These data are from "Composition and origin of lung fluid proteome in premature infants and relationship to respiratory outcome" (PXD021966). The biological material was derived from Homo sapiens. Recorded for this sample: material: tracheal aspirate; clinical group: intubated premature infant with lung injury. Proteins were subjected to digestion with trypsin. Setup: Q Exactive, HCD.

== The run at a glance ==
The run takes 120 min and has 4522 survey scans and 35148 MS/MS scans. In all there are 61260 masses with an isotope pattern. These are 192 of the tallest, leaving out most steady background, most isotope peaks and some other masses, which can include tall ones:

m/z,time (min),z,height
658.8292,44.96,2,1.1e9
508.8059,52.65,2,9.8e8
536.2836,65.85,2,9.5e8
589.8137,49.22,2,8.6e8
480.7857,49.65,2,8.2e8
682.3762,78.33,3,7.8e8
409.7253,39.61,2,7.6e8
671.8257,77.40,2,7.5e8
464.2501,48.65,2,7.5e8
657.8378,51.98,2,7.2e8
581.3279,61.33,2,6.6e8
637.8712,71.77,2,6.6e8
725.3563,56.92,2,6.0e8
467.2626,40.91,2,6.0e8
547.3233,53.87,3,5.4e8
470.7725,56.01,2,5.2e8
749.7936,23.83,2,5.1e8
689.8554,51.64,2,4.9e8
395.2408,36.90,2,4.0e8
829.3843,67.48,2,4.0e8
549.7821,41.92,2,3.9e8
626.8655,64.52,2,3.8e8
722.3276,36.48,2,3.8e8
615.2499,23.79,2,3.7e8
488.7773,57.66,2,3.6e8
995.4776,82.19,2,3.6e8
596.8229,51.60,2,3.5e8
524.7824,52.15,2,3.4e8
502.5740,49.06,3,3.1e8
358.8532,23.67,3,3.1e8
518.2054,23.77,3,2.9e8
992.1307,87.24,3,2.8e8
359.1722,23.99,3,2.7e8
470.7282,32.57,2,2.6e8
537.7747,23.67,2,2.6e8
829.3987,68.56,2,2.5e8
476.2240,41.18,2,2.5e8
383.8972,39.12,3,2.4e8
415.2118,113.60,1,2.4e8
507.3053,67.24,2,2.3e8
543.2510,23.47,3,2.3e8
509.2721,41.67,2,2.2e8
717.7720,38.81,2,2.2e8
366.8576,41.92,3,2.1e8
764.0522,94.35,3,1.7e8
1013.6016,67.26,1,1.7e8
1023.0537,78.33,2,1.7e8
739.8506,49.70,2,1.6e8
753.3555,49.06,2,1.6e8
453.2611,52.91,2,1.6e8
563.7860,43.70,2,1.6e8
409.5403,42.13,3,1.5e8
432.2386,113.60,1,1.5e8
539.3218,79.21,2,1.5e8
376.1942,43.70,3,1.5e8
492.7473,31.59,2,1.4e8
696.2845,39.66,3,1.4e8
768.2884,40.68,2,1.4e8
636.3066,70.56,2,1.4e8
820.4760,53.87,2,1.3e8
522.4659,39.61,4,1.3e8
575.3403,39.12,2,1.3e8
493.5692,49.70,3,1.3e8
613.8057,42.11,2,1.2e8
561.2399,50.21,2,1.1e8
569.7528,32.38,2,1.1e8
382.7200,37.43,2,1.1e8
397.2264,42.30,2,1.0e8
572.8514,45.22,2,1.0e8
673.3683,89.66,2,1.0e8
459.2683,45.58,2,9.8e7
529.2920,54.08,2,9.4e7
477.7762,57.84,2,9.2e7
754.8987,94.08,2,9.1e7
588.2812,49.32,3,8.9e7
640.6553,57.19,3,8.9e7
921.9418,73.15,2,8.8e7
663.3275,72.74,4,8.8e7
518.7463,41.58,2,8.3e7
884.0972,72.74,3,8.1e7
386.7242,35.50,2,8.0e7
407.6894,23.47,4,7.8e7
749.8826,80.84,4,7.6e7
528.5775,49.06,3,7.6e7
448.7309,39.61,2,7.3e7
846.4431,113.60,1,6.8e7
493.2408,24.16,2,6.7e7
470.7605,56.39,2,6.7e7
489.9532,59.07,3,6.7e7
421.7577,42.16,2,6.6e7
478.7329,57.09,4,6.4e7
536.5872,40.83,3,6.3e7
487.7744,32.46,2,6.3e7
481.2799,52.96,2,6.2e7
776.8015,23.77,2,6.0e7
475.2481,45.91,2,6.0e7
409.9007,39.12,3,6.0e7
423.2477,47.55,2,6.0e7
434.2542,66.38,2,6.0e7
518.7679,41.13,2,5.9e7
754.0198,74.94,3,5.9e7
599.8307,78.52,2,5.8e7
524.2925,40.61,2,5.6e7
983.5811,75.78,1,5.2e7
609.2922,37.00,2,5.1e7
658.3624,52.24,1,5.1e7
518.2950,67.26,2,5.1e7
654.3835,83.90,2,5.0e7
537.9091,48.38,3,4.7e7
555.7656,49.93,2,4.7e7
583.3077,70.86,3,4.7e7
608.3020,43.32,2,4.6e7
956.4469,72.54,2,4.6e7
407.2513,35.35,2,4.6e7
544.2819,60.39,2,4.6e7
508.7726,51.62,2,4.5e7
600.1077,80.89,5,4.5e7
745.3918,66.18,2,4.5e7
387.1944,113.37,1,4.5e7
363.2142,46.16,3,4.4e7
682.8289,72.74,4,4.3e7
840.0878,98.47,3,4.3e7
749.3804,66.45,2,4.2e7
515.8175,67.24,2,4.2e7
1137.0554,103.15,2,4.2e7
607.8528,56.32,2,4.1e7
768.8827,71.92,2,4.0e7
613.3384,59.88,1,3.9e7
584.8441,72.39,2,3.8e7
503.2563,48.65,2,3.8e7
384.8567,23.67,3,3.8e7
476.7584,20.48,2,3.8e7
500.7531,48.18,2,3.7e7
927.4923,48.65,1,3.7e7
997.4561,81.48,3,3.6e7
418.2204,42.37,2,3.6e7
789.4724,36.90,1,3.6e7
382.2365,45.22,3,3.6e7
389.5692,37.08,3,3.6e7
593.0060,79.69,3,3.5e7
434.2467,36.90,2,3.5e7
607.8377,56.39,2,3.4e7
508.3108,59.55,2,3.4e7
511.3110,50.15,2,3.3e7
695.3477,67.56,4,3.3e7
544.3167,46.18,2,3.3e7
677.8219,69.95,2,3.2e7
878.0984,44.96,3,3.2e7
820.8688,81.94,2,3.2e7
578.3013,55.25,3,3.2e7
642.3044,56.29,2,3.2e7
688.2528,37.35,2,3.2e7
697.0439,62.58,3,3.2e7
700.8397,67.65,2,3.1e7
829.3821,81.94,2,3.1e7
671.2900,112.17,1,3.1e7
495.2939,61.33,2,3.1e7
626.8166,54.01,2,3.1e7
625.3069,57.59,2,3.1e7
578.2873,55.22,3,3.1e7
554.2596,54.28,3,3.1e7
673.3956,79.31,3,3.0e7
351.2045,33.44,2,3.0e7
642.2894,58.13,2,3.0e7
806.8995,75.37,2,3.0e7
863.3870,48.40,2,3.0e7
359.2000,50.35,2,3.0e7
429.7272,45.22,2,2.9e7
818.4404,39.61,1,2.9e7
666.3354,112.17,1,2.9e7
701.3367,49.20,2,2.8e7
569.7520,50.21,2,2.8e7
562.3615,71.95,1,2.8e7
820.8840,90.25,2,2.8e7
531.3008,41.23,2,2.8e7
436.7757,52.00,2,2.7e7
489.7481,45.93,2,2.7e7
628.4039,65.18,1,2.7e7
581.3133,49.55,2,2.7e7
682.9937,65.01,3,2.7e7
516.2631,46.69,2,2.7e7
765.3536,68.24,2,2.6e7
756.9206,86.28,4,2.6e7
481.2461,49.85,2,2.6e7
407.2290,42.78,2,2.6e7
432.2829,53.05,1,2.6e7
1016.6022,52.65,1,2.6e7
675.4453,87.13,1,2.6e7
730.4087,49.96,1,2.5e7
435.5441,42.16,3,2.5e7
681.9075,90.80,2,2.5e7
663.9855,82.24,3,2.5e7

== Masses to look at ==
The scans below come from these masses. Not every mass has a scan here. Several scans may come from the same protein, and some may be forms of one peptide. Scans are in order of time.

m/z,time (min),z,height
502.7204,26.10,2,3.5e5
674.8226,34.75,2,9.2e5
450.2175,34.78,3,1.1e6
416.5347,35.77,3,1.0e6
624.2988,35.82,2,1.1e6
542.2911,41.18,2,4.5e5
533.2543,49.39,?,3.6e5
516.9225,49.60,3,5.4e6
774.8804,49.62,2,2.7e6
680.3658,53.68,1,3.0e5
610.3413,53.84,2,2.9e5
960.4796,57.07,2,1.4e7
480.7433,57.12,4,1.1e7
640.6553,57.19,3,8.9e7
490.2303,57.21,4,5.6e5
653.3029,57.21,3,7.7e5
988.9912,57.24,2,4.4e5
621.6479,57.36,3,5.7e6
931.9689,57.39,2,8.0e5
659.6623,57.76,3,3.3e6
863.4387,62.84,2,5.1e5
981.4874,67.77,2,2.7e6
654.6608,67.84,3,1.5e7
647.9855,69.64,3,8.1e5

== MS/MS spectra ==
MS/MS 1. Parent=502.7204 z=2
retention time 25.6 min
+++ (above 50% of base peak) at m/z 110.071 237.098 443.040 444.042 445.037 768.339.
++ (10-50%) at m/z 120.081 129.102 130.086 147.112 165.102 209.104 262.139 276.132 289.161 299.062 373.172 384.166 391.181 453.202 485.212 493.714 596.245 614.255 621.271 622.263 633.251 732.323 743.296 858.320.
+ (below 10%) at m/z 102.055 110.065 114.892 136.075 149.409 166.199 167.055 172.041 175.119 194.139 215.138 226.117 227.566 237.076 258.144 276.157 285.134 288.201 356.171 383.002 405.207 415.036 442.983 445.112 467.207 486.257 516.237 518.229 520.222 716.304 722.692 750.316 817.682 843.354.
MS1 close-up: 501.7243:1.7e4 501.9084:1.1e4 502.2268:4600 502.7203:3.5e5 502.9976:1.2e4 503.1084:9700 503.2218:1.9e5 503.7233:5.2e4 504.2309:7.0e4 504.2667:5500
Rank 1: [Acetyl]-GHFTEEDK, probability 0.99
Matched peaks: {"Imm-E": 102.055, "Imm-H": 110.071, "Imm-F": 120.081, "y1-H2O": 129.102, "y1-NH3": 130.086, "y1": 147.112, "a2": 209.104, "b2": 237.098, "y2": 262.139, "int. HF": 285.134, "a3": 356.171, "y3-H2O": 373.172, "b3": 384.166, "y3": 391.181, "y7(2+)": 453.202, "b4-H2O": 467.207, "b4": 485.212, "prec-H2O(2+)": 493.714, "y4": 520.222, "b5-H2O": 596.245, "b5": 614.255, "y5": 621.271, "b6": 743.296, "y6": 768.339, "b7": 858.320}

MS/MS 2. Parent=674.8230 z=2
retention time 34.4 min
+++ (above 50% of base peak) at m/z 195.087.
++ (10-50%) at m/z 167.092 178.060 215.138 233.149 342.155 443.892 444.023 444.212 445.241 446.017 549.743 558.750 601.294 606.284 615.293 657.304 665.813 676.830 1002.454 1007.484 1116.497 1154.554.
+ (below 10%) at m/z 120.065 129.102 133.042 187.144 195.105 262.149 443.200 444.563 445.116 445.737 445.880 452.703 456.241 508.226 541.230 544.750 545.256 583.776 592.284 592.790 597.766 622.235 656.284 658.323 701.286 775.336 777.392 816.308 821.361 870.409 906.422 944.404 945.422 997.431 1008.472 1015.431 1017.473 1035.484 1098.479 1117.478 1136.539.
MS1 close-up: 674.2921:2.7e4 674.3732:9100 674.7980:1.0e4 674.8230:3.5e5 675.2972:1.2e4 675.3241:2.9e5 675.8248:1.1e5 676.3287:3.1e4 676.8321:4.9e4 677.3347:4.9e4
Rank 1: GHFTEEDKATIT, probability 0.99
Matched peaks: {"y1": 120.065, "a2": 167.092, "b2": 195.087, "y2-H2O": 215.138, "y2": 233.149, "b3": 342.155, "b4": 443.200, "b9(2+)": 508.226, "b10-H2O(2+)": 549.743, "b10(2+)": 558.750, "b11-H2O(2+)": 606.284, "b11(2+)": 615.293, "prec-H2O(2+)": 665.813, "b6": 701.286, "y7": 777.392, "b7": 816.308, "b8": 944.404, "b9-H2O": 997.431, "y9": 1007.484, "b10-H2O": 1098.479, "b10": 1116.497, "y10-H2O": 1136.539, "y10": 1154.554}

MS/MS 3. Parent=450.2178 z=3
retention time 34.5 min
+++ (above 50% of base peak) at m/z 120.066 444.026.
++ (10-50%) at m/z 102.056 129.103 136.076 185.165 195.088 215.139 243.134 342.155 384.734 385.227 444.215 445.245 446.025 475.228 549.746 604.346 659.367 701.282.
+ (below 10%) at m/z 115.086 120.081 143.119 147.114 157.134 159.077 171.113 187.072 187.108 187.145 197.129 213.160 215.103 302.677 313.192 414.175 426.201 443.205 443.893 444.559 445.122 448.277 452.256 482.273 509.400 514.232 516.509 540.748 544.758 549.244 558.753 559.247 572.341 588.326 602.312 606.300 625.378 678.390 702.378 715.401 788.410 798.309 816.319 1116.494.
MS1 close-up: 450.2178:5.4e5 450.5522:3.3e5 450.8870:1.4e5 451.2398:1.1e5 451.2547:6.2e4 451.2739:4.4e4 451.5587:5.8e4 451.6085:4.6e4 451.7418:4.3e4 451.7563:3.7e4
The same neutral mass as scan 2, at another charge and at about the same time. The peaks in common include scan 2's b2, b3, b4, b6, b7, b10, b10(2+) and y1.
Rank 1: GHFTEEDKATIT, probability 0.99
Matched peaks: {"y1-H2O": 102.056, "y1": 120.066, "Imm-F": 120.081, "b2": 195.088, "y2-H2O": 215.139, "b3": 342.155, "b4": 443.205, "prec-H2O(3+)": 444.215, "b10-H2O(2+)": 549.746, "b10(2+)": 558.753, "b6": 701.282, "b7-H2O": 798.309, "b7": 816.319, "b10": 1116.494}

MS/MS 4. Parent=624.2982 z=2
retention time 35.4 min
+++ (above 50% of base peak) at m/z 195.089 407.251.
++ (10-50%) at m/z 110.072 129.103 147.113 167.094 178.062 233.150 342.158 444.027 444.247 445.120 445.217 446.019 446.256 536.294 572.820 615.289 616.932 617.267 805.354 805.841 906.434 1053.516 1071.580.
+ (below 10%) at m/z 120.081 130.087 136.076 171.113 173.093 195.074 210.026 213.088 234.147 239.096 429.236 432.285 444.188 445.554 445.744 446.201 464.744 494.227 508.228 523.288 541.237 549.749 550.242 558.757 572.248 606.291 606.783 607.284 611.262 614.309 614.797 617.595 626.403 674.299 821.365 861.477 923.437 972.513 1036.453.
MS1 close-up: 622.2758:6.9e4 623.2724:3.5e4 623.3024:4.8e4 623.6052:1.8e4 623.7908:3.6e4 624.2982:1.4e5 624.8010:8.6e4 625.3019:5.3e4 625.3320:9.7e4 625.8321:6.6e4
Against scan 2, the neutral mass is about 101.05 Da lighter. Shared peaks include scan 2's b2, b3, b9(2+) and b10(2+). Shifted by that mass: scan 2's y9 to 906.434 (y8 here), y10 to 1053.516 (y9 here).
Rank 1: GHFTEEDKATI, probability 0.99
Matched peaks: {"Imm-H": 110.072, "Imm-F": 120.081, "a2": 167.094, "b2": 195.089, "y2": 233.150, "b3": 342.158, "y4": 432.285, "y8-NH3(2+)": 445.217, "b9(2+)": 508.228, "b10-H2O(2+)": 549.749, "b10-NH3(2+)": 550.242, "b10(2+)": 558.757, "b5": 572.248, "prec-H2O(2+)": 615.289, "y8": 906.434, "y9": 1053.516}

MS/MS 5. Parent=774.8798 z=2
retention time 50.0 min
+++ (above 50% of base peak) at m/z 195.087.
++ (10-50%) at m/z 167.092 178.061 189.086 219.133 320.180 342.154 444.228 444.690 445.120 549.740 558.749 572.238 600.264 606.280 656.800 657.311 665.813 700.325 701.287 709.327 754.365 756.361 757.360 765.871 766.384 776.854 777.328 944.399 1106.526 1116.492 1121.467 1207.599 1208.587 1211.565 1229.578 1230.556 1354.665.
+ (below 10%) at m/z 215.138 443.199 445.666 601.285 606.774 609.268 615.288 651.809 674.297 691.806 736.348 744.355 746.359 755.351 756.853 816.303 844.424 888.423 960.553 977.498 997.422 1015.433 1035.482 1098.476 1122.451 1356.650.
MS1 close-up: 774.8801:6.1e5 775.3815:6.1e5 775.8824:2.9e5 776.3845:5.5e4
Compared with scan 3, the neutral mass is about 200.11 Da heavier. The peaks in common include that scan's b2, b3, b4, b6, b7, b10 and b10(2+). Shifted by that mass: scan 3's y1 to 320.180 (y3 here).
Rank 1: GHFTEEDKATITSL, probability 0.99
Matched peaks: {"a2": 167.092, "int. TS": 189.086, "b2": 195.087, "int. TI": 215.138, "y2": 219.133, "y3": 320.180, "b3": 342.154, "b4": 443.199, "b10-H2O(2+)": 549.740, "b10(2+)": 558.749, "b5": 572.238, "b11-H2O(2+)": 606.280, "b11-NH3(2+)": 606.774, "b11(2+)": 615.288, "b12-H2O(2+)": 656.800, "b12-NH3(2+)": 657.311, "b12(2+)": 665.813, "b13-H2O(2+)": 700.325, "b6": 701.287, "b13(2+)": 709.327, "y13(2+)": 746.359, "prec-H2O(2+)": 765.871, "b7": 816.303, "b8": 944.399, "y9": 977.498, "b9-H2O": 997.422, "b9": 1015.433, "b10-H2O": 1098.476, "b10": 1116.492, "y11": 1207.599, "b11-H2O": 1211.565, "b11": 1229.578, "y12": 1354.665}

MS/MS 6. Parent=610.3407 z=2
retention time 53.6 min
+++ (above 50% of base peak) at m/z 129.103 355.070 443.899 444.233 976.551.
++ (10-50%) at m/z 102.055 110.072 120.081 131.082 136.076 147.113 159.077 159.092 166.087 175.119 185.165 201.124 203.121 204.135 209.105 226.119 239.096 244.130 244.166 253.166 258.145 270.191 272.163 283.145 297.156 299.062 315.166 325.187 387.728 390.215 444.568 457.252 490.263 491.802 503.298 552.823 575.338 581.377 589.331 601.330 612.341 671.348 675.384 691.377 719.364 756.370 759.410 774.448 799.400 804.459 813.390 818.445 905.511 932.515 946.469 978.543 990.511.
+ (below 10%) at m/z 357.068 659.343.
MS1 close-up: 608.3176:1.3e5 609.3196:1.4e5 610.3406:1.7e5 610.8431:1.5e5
Rank 1: DKATITSLWGK, probability 0.99
Matched peaks: {"y1-H2O": 129.103, "y1": 147.113, "Imm-W": 159.092, "y2": 204.135, "b2-H2O": 226.119, "b2": 244.130, "b3-H2O": 297.156, "b3": 315.166, "y3": 390.215, "y4": 503.298, "y10(2+)": 552.823, "prec-H2O(2+)": 601.330, "b6-H2O": 612.341, "y6": 691.377, "y7": 804.459, "y8": 905.511, "y9": 976.551}

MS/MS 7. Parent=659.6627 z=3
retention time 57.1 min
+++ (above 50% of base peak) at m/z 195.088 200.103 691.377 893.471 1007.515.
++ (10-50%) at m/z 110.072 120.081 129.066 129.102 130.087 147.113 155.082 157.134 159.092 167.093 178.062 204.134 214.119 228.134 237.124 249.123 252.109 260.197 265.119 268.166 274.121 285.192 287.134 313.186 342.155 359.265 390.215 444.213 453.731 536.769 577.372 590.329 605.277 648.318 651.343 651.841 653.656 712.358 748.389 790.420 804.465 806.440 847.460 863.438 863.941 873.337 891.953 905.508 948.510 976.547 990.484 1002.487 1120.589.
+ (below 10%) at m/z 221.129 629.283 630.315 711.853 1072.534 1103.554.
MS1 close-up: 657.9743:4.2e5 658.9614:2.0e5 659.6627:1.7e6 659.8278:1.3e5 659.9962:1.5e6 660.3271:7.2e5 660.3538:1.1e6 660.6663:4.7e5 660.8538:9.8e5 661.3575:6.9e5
Rank 1: GHFTEE[Carbamidomethyl]DKATITSLWGK, probability 0.25 or GHFTE[Carbamidomethyl]EDKATITSLWGK, probability 0.25 or GHFTEED[Carbamidomethyl]KATITSLWGK, probability 0.20
Matched peaks for the first candidate: {"Imm-H": 110.072, "Imm-F": 120.081, "y1-H2O": 129.102, "y1-NH3": 130.087, "y1": 147.113, "Imm-W": 159.092, "a2": 167.093, "b2": 195.088, "y2": 204.134, "b3": 342.155, "y3": 390.215, "y5": 590.329, "prec-H2O(3+)": 653.656, "y6": 691.377, "y7": 804.465, "b7": 873.337, "y15(2+)": 891.953, "y8": 905.508, "y9": 976.547}

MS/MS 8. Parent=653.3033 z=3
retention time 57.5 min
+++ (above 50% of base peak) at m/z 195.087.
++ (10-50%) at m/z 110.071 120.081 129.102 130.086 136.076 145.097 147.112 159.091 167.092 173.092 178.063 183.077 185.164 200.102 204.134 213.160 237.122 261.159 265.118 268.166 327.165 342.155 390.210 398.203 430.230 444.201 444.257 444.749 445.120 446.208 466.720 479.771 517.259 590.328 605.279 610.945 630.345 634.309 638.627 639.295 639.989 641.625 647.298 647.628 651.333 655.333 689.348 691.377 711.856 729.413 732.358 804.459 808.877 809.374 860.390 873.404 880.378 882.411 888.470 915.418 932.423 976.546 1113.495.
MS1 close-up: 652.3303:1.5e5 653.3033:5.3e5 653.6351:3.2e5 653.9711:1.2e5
Relative to scan 6, this peptide measures about 738.22 Da heavier. Shared peaks include scan 6's y1, y2, y3, y6, y7 and y9.
Rank 1: GHFTEEDKATITSLWGK and a calcium ion in place of two protons (+37.947 Da), position not fixed by the fragments, probability 0.90
Matched peaks: {"Imm-H": 110.071, "Imm-F": 120.081, "y1-H2O": 129.102, "y1-NH3": 130.086, "int. AT-CO": 145.097, "y1": 147.112, "Imm-W": 159.091, "a2": 167.092, "int. AT": 173.092, "b2": 195.087, "y2": 204.134, "b3": 342.155, "y3": 390.210, "y8-H2O(2+)": 444.257, "y8-NH3(2+)": 444.749, "y9-H2O(2+)": 479.771, "y5": 590.328, "prec-H2O(3+)": 647.298, "prec-NH3(3+)": 647.628, "y6": 691.377, "y7": 804.459, "y14(2+)": 808.877, "y14(2+) iso1": 809.374, "y15-H2O(2+)": 873.404, "y15(2+)": 882.411, "y9": 976.546}

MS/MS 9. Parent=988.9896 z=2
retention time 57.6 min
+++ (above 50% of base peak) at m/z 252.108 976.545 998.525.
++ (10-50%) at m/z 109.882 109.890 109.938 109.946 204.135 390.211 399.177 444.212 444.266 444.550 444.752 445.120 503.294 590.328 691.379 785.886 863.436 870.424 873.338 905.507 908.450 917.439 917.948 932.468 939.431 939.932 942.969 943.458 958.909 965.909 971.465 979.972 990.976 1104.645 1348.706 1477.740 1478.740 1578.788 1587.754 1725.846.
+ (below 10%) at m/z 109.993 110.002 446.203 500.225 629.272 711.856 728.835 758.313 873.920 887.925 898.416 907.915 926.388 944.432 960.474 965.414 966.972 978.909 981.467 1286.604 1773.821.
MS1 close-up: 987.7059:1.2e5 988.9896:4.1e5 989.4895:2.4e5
Compared with scan 8, this peptide measures about 19.08 Da heavier. The peaks in common include scan 8's y2, y3, y5, y6 and y9.
Rank 1: GH[Carbamidomethyl]FTEEDKATITSLWGK, probability 0.55 or [Carbamidomethyl]-GHFTEEDKATITSLWGK, probability 0.15
Matched peaks for the first candidate: {"y2": 204.135, "b2": 252.108, "y3": 390.211, "b3": 399.177, "y8-NH3(2+)": 444.752, "b4": 500.225, "y4": 503.294, "y5": 590.328, "b5": 629.272, "y6": 691.379, "b13-H2O(2+)": 728.835, "b6": 758.313, "b14-NH3(2+)": 785.886, "y15(2+)": 863.436, "b7": 873.338, "y8": 905.507, "y16(2+)": 960.474, "y9": 976.545, "prec-H2O(2+)": 979.972, "y10": 1104.645, "b11": 1286.604, "y12": 1348.706, "y13": 1477.740, "y13 iso1": 1478.740, "y14": 1578.788, "b14": 1587.754, "y15": 1725.846, "b15": 1773.821}

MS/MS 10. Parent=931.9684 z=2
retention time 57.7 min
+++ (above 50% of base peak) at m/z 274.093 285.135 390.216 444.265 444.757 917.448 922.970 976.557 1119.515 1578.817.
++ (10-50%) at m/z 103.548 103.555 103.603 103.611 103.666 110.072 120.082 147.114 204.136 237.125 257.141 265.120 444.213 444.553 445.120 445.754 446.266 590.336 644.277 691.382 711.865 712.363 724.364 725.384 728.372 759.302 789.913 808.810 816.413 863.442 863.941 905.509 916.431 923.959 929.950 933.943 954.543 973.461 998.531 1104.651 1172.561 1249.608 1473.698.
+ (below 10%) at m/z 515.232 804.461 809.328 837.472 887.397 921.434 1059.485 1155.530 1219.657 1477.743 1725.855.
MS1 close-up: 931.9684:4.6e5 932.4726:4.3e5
Relative to scan 6, this peptide measures about 643.26 Da heavier. Recurring here: scan 6's y1, y2, y3, y6, y7, y8 and y9. Moved by the same mass: that scan's b2 to 887.397 (b7 here).
Rank 1: HFTEEDKATITSLWGK, probability 0.99
Matched peaks: {"Imm-H": 110.072, "Imm-F": 120.082, "y1": 147.114, "y2": 204.136, "a2": 257.141, "b2": 285.135, "y3": 390.216, "int. EDKA": 444.213, "b4": 515.232, "y5": 590.336, "b5": 644.277, "y6": 691.382, "b13-H2O(2+)": 728.372, "b6": 759.302, "y14(2+)": 789.913, "y7": 804.461, "y15(2+)": 863.442, "b7": 887.397, "y8": 905.509, "prec-H2O(2+)": 922.970, "y9": 976.557, "b9": 1059.485, "y10": 1104.651, "b10-NH3": 1155.530, "b10": 1172.561, "y11": 1219.657, "b13": 1473.698, "y13": 1477.743, "y14": 1578.817, "y15": 1725.855}

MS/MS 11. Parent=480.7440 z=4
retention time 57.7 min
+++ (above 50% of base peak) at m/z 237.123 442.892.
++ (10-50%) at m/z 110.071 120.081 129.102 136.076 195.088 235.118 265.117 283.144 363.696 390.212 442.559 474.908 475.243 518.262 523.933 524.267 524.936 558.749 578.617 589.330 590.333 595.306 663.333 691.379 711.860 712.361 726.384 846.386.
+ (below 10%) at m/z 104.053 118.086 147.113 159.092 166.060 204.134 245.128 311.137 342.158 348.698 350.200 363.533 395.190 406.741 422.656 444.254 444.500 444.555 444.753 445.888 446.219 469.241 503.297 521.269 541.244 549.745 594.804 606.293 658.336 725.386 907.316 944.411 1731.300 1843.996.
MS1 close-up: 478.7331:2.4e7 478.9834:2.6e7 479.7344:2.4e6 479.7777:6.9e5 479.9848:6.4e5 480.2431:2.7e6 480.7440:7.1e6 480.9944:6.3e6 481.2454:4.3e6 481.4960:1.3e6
Relative to scan 8, the neutral mass is about 37.94 Da lighter. The peaks in common include that scan's b2, b3, y1, y2, y3, y5 and y6.
Rank 1: GHFTEEDKATITSLWGK, probability 0.99
Matched peaks: {"Imm-H": 110.071, "Imm-F": 120.081, "y1-H2O": 129.102, "y1": 147.113, "Imm-W": 159.092, "b2": 195.088, "y2": 204.134, "b3": 342.158, "y3": 390.212, "y8-H2O(2+)": 444.254, "y8-H2O(2+) iso1": 444.753, "y4": 503.297, "b10-H2O(2+)": 549.745, "b10(2+)": 558.749, "y5": 590.333, "b11-H2O(2+)": 606.293, "y6": 691.379, "b8": 944.411}

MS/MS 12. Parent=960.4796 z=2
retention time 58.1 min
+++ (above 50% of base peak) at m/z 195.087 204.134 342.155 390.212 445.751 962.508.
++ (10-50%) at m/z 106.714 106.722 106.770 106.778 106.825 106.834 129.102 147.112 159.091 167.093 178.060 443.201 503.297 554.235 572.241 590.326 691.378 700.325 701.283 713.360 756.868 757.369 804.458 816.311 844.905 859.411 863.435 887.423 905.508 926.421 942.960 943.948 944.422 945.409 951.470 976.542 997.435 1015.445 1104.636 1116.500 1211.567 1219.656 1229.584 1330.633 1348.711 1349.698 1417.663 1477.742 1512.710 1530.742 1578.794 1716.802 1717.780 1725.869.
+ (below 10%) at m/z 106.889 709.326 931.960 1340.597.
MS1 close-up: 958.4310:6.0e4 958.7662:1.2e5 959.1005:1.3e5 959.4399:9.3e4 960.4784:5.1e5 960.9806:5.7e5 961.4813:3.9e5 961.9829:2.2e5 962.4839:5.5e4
Same neutral mass as scan 11, in a different charge state and at about the same time. The peaks in common include scan 11's b3, b8, y1, y2, y3, y4, y5 and y6.
Rank 1: GHFTEEDKATITSLWGK, probability 0.99
Matched peaks: {"y1-H2O": 129.102, "y1": 147.112, "Imm-W": 159.091, "a2": 167.093, "b2": 195.087, "y2": 204.134, "b3": 342.155, "y3": 390.212, "b4": 443.201, "y4": 503.297, "b5-H2O": 554.235, "b5": 572.241, "y5": 590.326, "y6": 691.378, "b13-H2O(2+)": 700.325, "b6": 701.283, "b13(2+)": 709.326, "b14-H2O(2+)": 756.868, "b14-NH3(2+)": 757.369, "y7": 804.458, "b7": 816.311, "y15(2+)": 863.435, "b16(2+)": 887.423, "y8": 905.508, "y16(2+)": 931.960, "b8": 944.422, "prec-H2O(2+)": 951.470, "y9": 976.542, "b9-H2O": 997.435, "b9": 1015.445, "y10": 1104.636, "b10": 1116.500, "b11-H2O": 1211.567, "y11": 1219.656, "b11": 1229.584, "b12": 1330.633, "y12": 1348.711, "b13": 1417.663, "y13": 1477.742, "b14-H2O": 1512.710, "b14": 1530.742, "y14": 1578.794, "b15": 1716.802, "y15": 1725.869}

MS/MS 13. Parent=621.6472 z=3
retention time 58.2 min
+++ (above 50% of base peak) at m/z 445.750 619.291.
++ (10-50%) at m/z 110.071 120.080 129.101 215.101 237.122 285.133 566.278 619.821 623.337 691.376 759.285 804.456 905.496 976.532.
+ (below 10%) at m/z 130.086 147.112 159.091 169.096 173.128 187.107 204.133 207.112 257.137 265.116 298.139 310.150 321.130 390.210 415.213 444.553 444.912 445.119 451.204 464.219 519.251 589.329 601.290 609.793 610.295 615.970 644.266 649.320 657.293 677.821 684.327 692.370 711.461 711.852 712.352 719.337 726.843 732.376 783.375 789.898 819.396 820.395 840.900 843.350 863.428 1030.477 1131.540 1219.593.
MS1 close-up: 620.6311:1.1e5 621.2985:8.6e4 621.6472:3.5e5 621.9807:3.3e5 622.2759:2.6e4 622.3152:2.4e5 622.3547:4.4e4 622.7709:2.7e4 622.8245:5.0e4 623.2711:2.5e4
Same neutral mass as scan 10, in a different charge state. Shared peaks include that scan's y1, y2, y3, y6, y7, y8, y14(2+) and y15(2+).
Rank 1: HFTEEDKATITSLWGK, probability 0.99
Matched peaks: {"Imm-H": 110.071, "Imm-F": 120.080, "y1-H2O": 129.101, "y1-NH3": 130.086, "y1": 147.112, "Imm-W": 159.091, "y2-NH3": 187.107, "y2": 204.133, "a2": 257.137, "b2": 285.133, "y3": 390.210, "prec-NH3(3+)": 615.970, "b5": 644.266, "y6": 691.376, "b6": 759.285, "y14(2+)": 789.898, "y7": 804.456, "y15(2+)": 863.428, "y8": 905.496, "y9": 976.532}

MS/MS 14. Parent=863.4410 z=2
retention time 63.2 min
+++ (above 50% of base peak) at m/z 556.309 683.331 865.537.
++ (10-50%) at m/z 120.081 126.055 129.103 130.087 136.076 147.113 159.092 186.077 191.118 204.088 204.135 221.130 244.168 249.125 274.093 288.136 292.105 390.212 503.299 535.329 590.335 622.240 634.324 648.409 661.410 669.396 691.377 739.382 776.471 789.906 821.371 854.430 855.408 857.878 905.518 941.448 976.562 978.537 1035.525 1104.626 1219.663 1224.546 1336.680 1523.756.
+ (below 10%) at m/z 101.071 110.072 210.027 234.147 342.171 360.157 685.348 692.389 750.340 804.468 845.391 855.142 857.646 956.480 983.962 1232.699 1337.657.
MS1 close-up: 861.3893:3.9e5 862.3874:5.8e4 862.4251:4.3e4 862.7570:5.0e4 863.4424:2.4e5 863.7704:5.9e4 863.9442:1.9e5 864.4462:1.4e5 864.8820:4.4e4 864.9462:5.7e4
Against scan 13, this peptide measures about 137.05 Da lighter. Recurring here: scan 13's y1, y2, y3, y6, y7 and y14(2+). Shifted by that mass: that scan's b6 to 622.240 (b5 here).
Rank 1: FTEEDKATITSLWGK, probability 0.99
Matched peaks: {"Imm-F": 120.081, "y1-H2O": 129.103, "y1-NH3": 130.087, "y1": 147.113, "Imm-W": 159.092, "y2": 204.135, "a2": 221.130, "b2": 249.125, "b3-H2O": 360.157, "y3": 390.212, "y4": 503.299, "y5": 590.335, "b5": 622.240, "y6": 691.377, "y13(2+)": 739.382, "b6": 750.340, "y14(2+)": 789.906, "y7": 804.468, "b7": 821.371, "prec-H2O(2+)": 854.430, "y8": 905.518, "y9": 976.562, "y10": 1104.626, "y11": 1219.663, "b12": 1336.680}

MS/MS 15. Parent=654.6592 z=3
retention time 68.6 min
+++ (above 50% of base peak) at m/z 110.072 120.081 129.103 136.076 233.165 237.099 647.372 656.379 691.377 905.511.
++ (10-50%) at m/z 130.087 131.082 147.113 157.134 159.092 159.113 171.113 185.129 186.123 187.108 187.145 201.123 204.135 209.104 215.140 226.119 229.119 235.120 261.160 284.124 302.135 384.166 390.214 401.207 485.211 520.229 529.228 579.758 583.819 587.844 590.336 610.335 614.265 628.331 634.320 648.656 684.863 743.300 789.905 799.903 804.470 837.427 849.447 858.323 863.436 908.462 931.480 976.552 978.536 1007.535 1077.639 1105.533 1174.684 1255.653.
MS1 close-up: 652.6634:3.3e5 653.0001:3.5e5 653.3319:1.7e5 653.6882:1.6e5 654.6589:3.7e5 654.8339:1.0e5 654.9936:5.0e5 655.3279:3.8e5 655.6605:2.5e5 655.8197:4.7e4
Compared with scan 11, this peptide measures about 42.01 Da heavier. The peaks in common include scan 11's y1, y2, y3, y5 and y6. Moved by the same mass, divided by the ion's charge: that scan's b2 to 237.099, b3 to 384.166, b10(2+) to 579.758.
Rank 1: [Acetyl]-GHFTEEDKATITSLWGK, probability 0.99
Matched peaks: {"Imm-H": 110.072, "Imm-F": 120.081, "y1-H2O": 129.103, "y1-NH3": 130.087, "y1": 147.113, "Imm-W": 159.092, "y2-H2O": 186.123, "y2-NH3": 187.108, "int. TI-CO": 187.145, "int. SL": 201.123, "y2": 204.135, "a2": 209.104, "int. TI": 215.140, "b2": 237.099, "b3": 384.166, "y3": 390.214, "b4": 485.211, "b9-H2O(2+)": 520.229, "b9(2+)": 529.228, "b10(2+)": 579.758, "y5": 590.336, "y11(2+)": 610.335, "b5": 614.265, "prec-H2O(3+)": 648.656, "y6": 691.377, "b6": 743.300, "y14(2+)": 789.905, "y7": 804.470, "b7": 858.323, "y15(2+)": 863.436, "y8": 905.511, "y9": 976.552}

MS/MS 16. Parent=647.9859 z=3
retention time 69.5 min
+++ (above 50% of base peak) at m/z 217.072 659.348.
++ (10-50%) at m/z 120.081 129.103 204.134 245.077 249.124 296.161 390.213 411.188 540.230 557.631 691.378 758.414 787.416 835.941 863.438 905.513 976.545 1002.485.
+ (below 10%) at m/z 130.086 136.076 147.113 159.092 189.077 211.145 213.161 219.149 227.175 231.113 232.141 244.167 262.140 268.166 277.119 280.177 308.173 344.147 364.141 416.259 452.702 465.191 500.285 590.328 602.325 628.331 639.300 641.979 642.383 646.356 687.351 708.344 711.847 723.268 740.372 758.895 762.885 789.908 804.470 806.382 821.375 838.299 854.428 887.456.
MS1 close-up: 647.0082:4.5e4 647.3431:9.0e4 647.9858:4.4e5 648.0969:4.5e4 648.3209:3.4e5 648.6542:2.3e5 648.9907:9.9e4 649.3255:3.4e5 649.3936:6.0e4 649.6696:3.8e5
Rank 1: no confident match

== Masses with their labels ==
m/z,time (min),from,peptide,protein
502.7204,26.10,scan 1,[Acetyl]-GHFTEEDK,HBG2 (or a close relative)
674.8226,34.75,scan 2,GHFTEEDKATIT,HBG2 (or a close relative)
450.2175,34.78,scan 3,GHFTEEDKATIT,HBG2 (or a close relative)
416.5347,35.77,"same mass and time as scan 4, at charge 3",GHFTEEDKATI,HBG2 (or a close relative)
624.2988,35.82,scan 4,GHFTEEDKATI,HBG2 (or a close relative)
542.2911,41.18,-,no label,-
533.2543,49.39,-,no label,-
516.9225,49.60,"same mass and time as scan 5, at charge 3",GHFTEEDKATITSL,HBG2 (or a close relative)
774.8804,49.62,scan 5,GHFTEEDKATITSL,HBG2 (or a close relative)
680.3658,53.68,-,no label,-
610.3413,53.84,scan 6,DKATITSLWGK,HBG2 (or a close relative)
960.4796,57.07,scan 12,GHFTEEDKATITSLWGK,HBG2 (or a close relative)
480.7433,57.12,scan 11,GHFTEEDKATITSLWGK,HBG2 (or a close relative)
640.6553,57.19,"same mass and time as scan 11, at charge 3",GHFTEEDKATITSLWGK,HBG2 (or a close relative)
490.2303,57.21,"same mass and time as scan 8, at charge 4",GHFTEEDKATITSLWGK with a calcium ion in place of two protons (+37.947 Da) (unlocalised),HBG2 (or a close relative)
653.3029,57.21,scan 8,"GHFTEEDKATITSLWGK, carrying a calcium ion in place of two protons (+37.947 Da) at an undetermined site",HBG2 (or a close relative)
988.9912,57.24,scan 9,GH[Carbamidomethyl]FTEEDKATITSLWGK (uncertain),"HBG2 (or a close relative), if the peptide is right"
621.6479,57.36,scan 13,HFTEEDKATITSLWGK,HBG2 (or a close relative)
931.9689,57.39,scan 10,HFTEEDKATITSLWGK,HBG2 (or a close relative)
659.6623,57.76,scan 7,GHFTEE[Carbamidomethyl]DKATITSLWGK (only a guess),"HBG2 (or a close relative), if the peptide is right"
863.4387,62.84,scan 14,FTEEDKATITSLWGK,HBG2 (or a close relative)
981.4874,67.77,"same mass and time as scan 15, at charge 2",[Acetyl]-GHFTEEDKATITSLWGK,HBG2 (or a close relative)
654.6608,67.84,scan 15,[Acetyl]-GHFTEEDKATITSLWGK,HBG2 (or a close relative)
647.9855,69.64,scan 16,no label,-

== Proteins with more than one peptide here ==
- Scans 1, 2, 3, 4, 5, 6, 8, 10, 11, 12, 13, 14 and 15: 8 peptides of Hemoglobin subunit gamma-2 (HBG2, P69892). These scans cover residues 2-18 of its 147 residues. Each could also come from a close relative. Scans 7 and 9 may belong here too.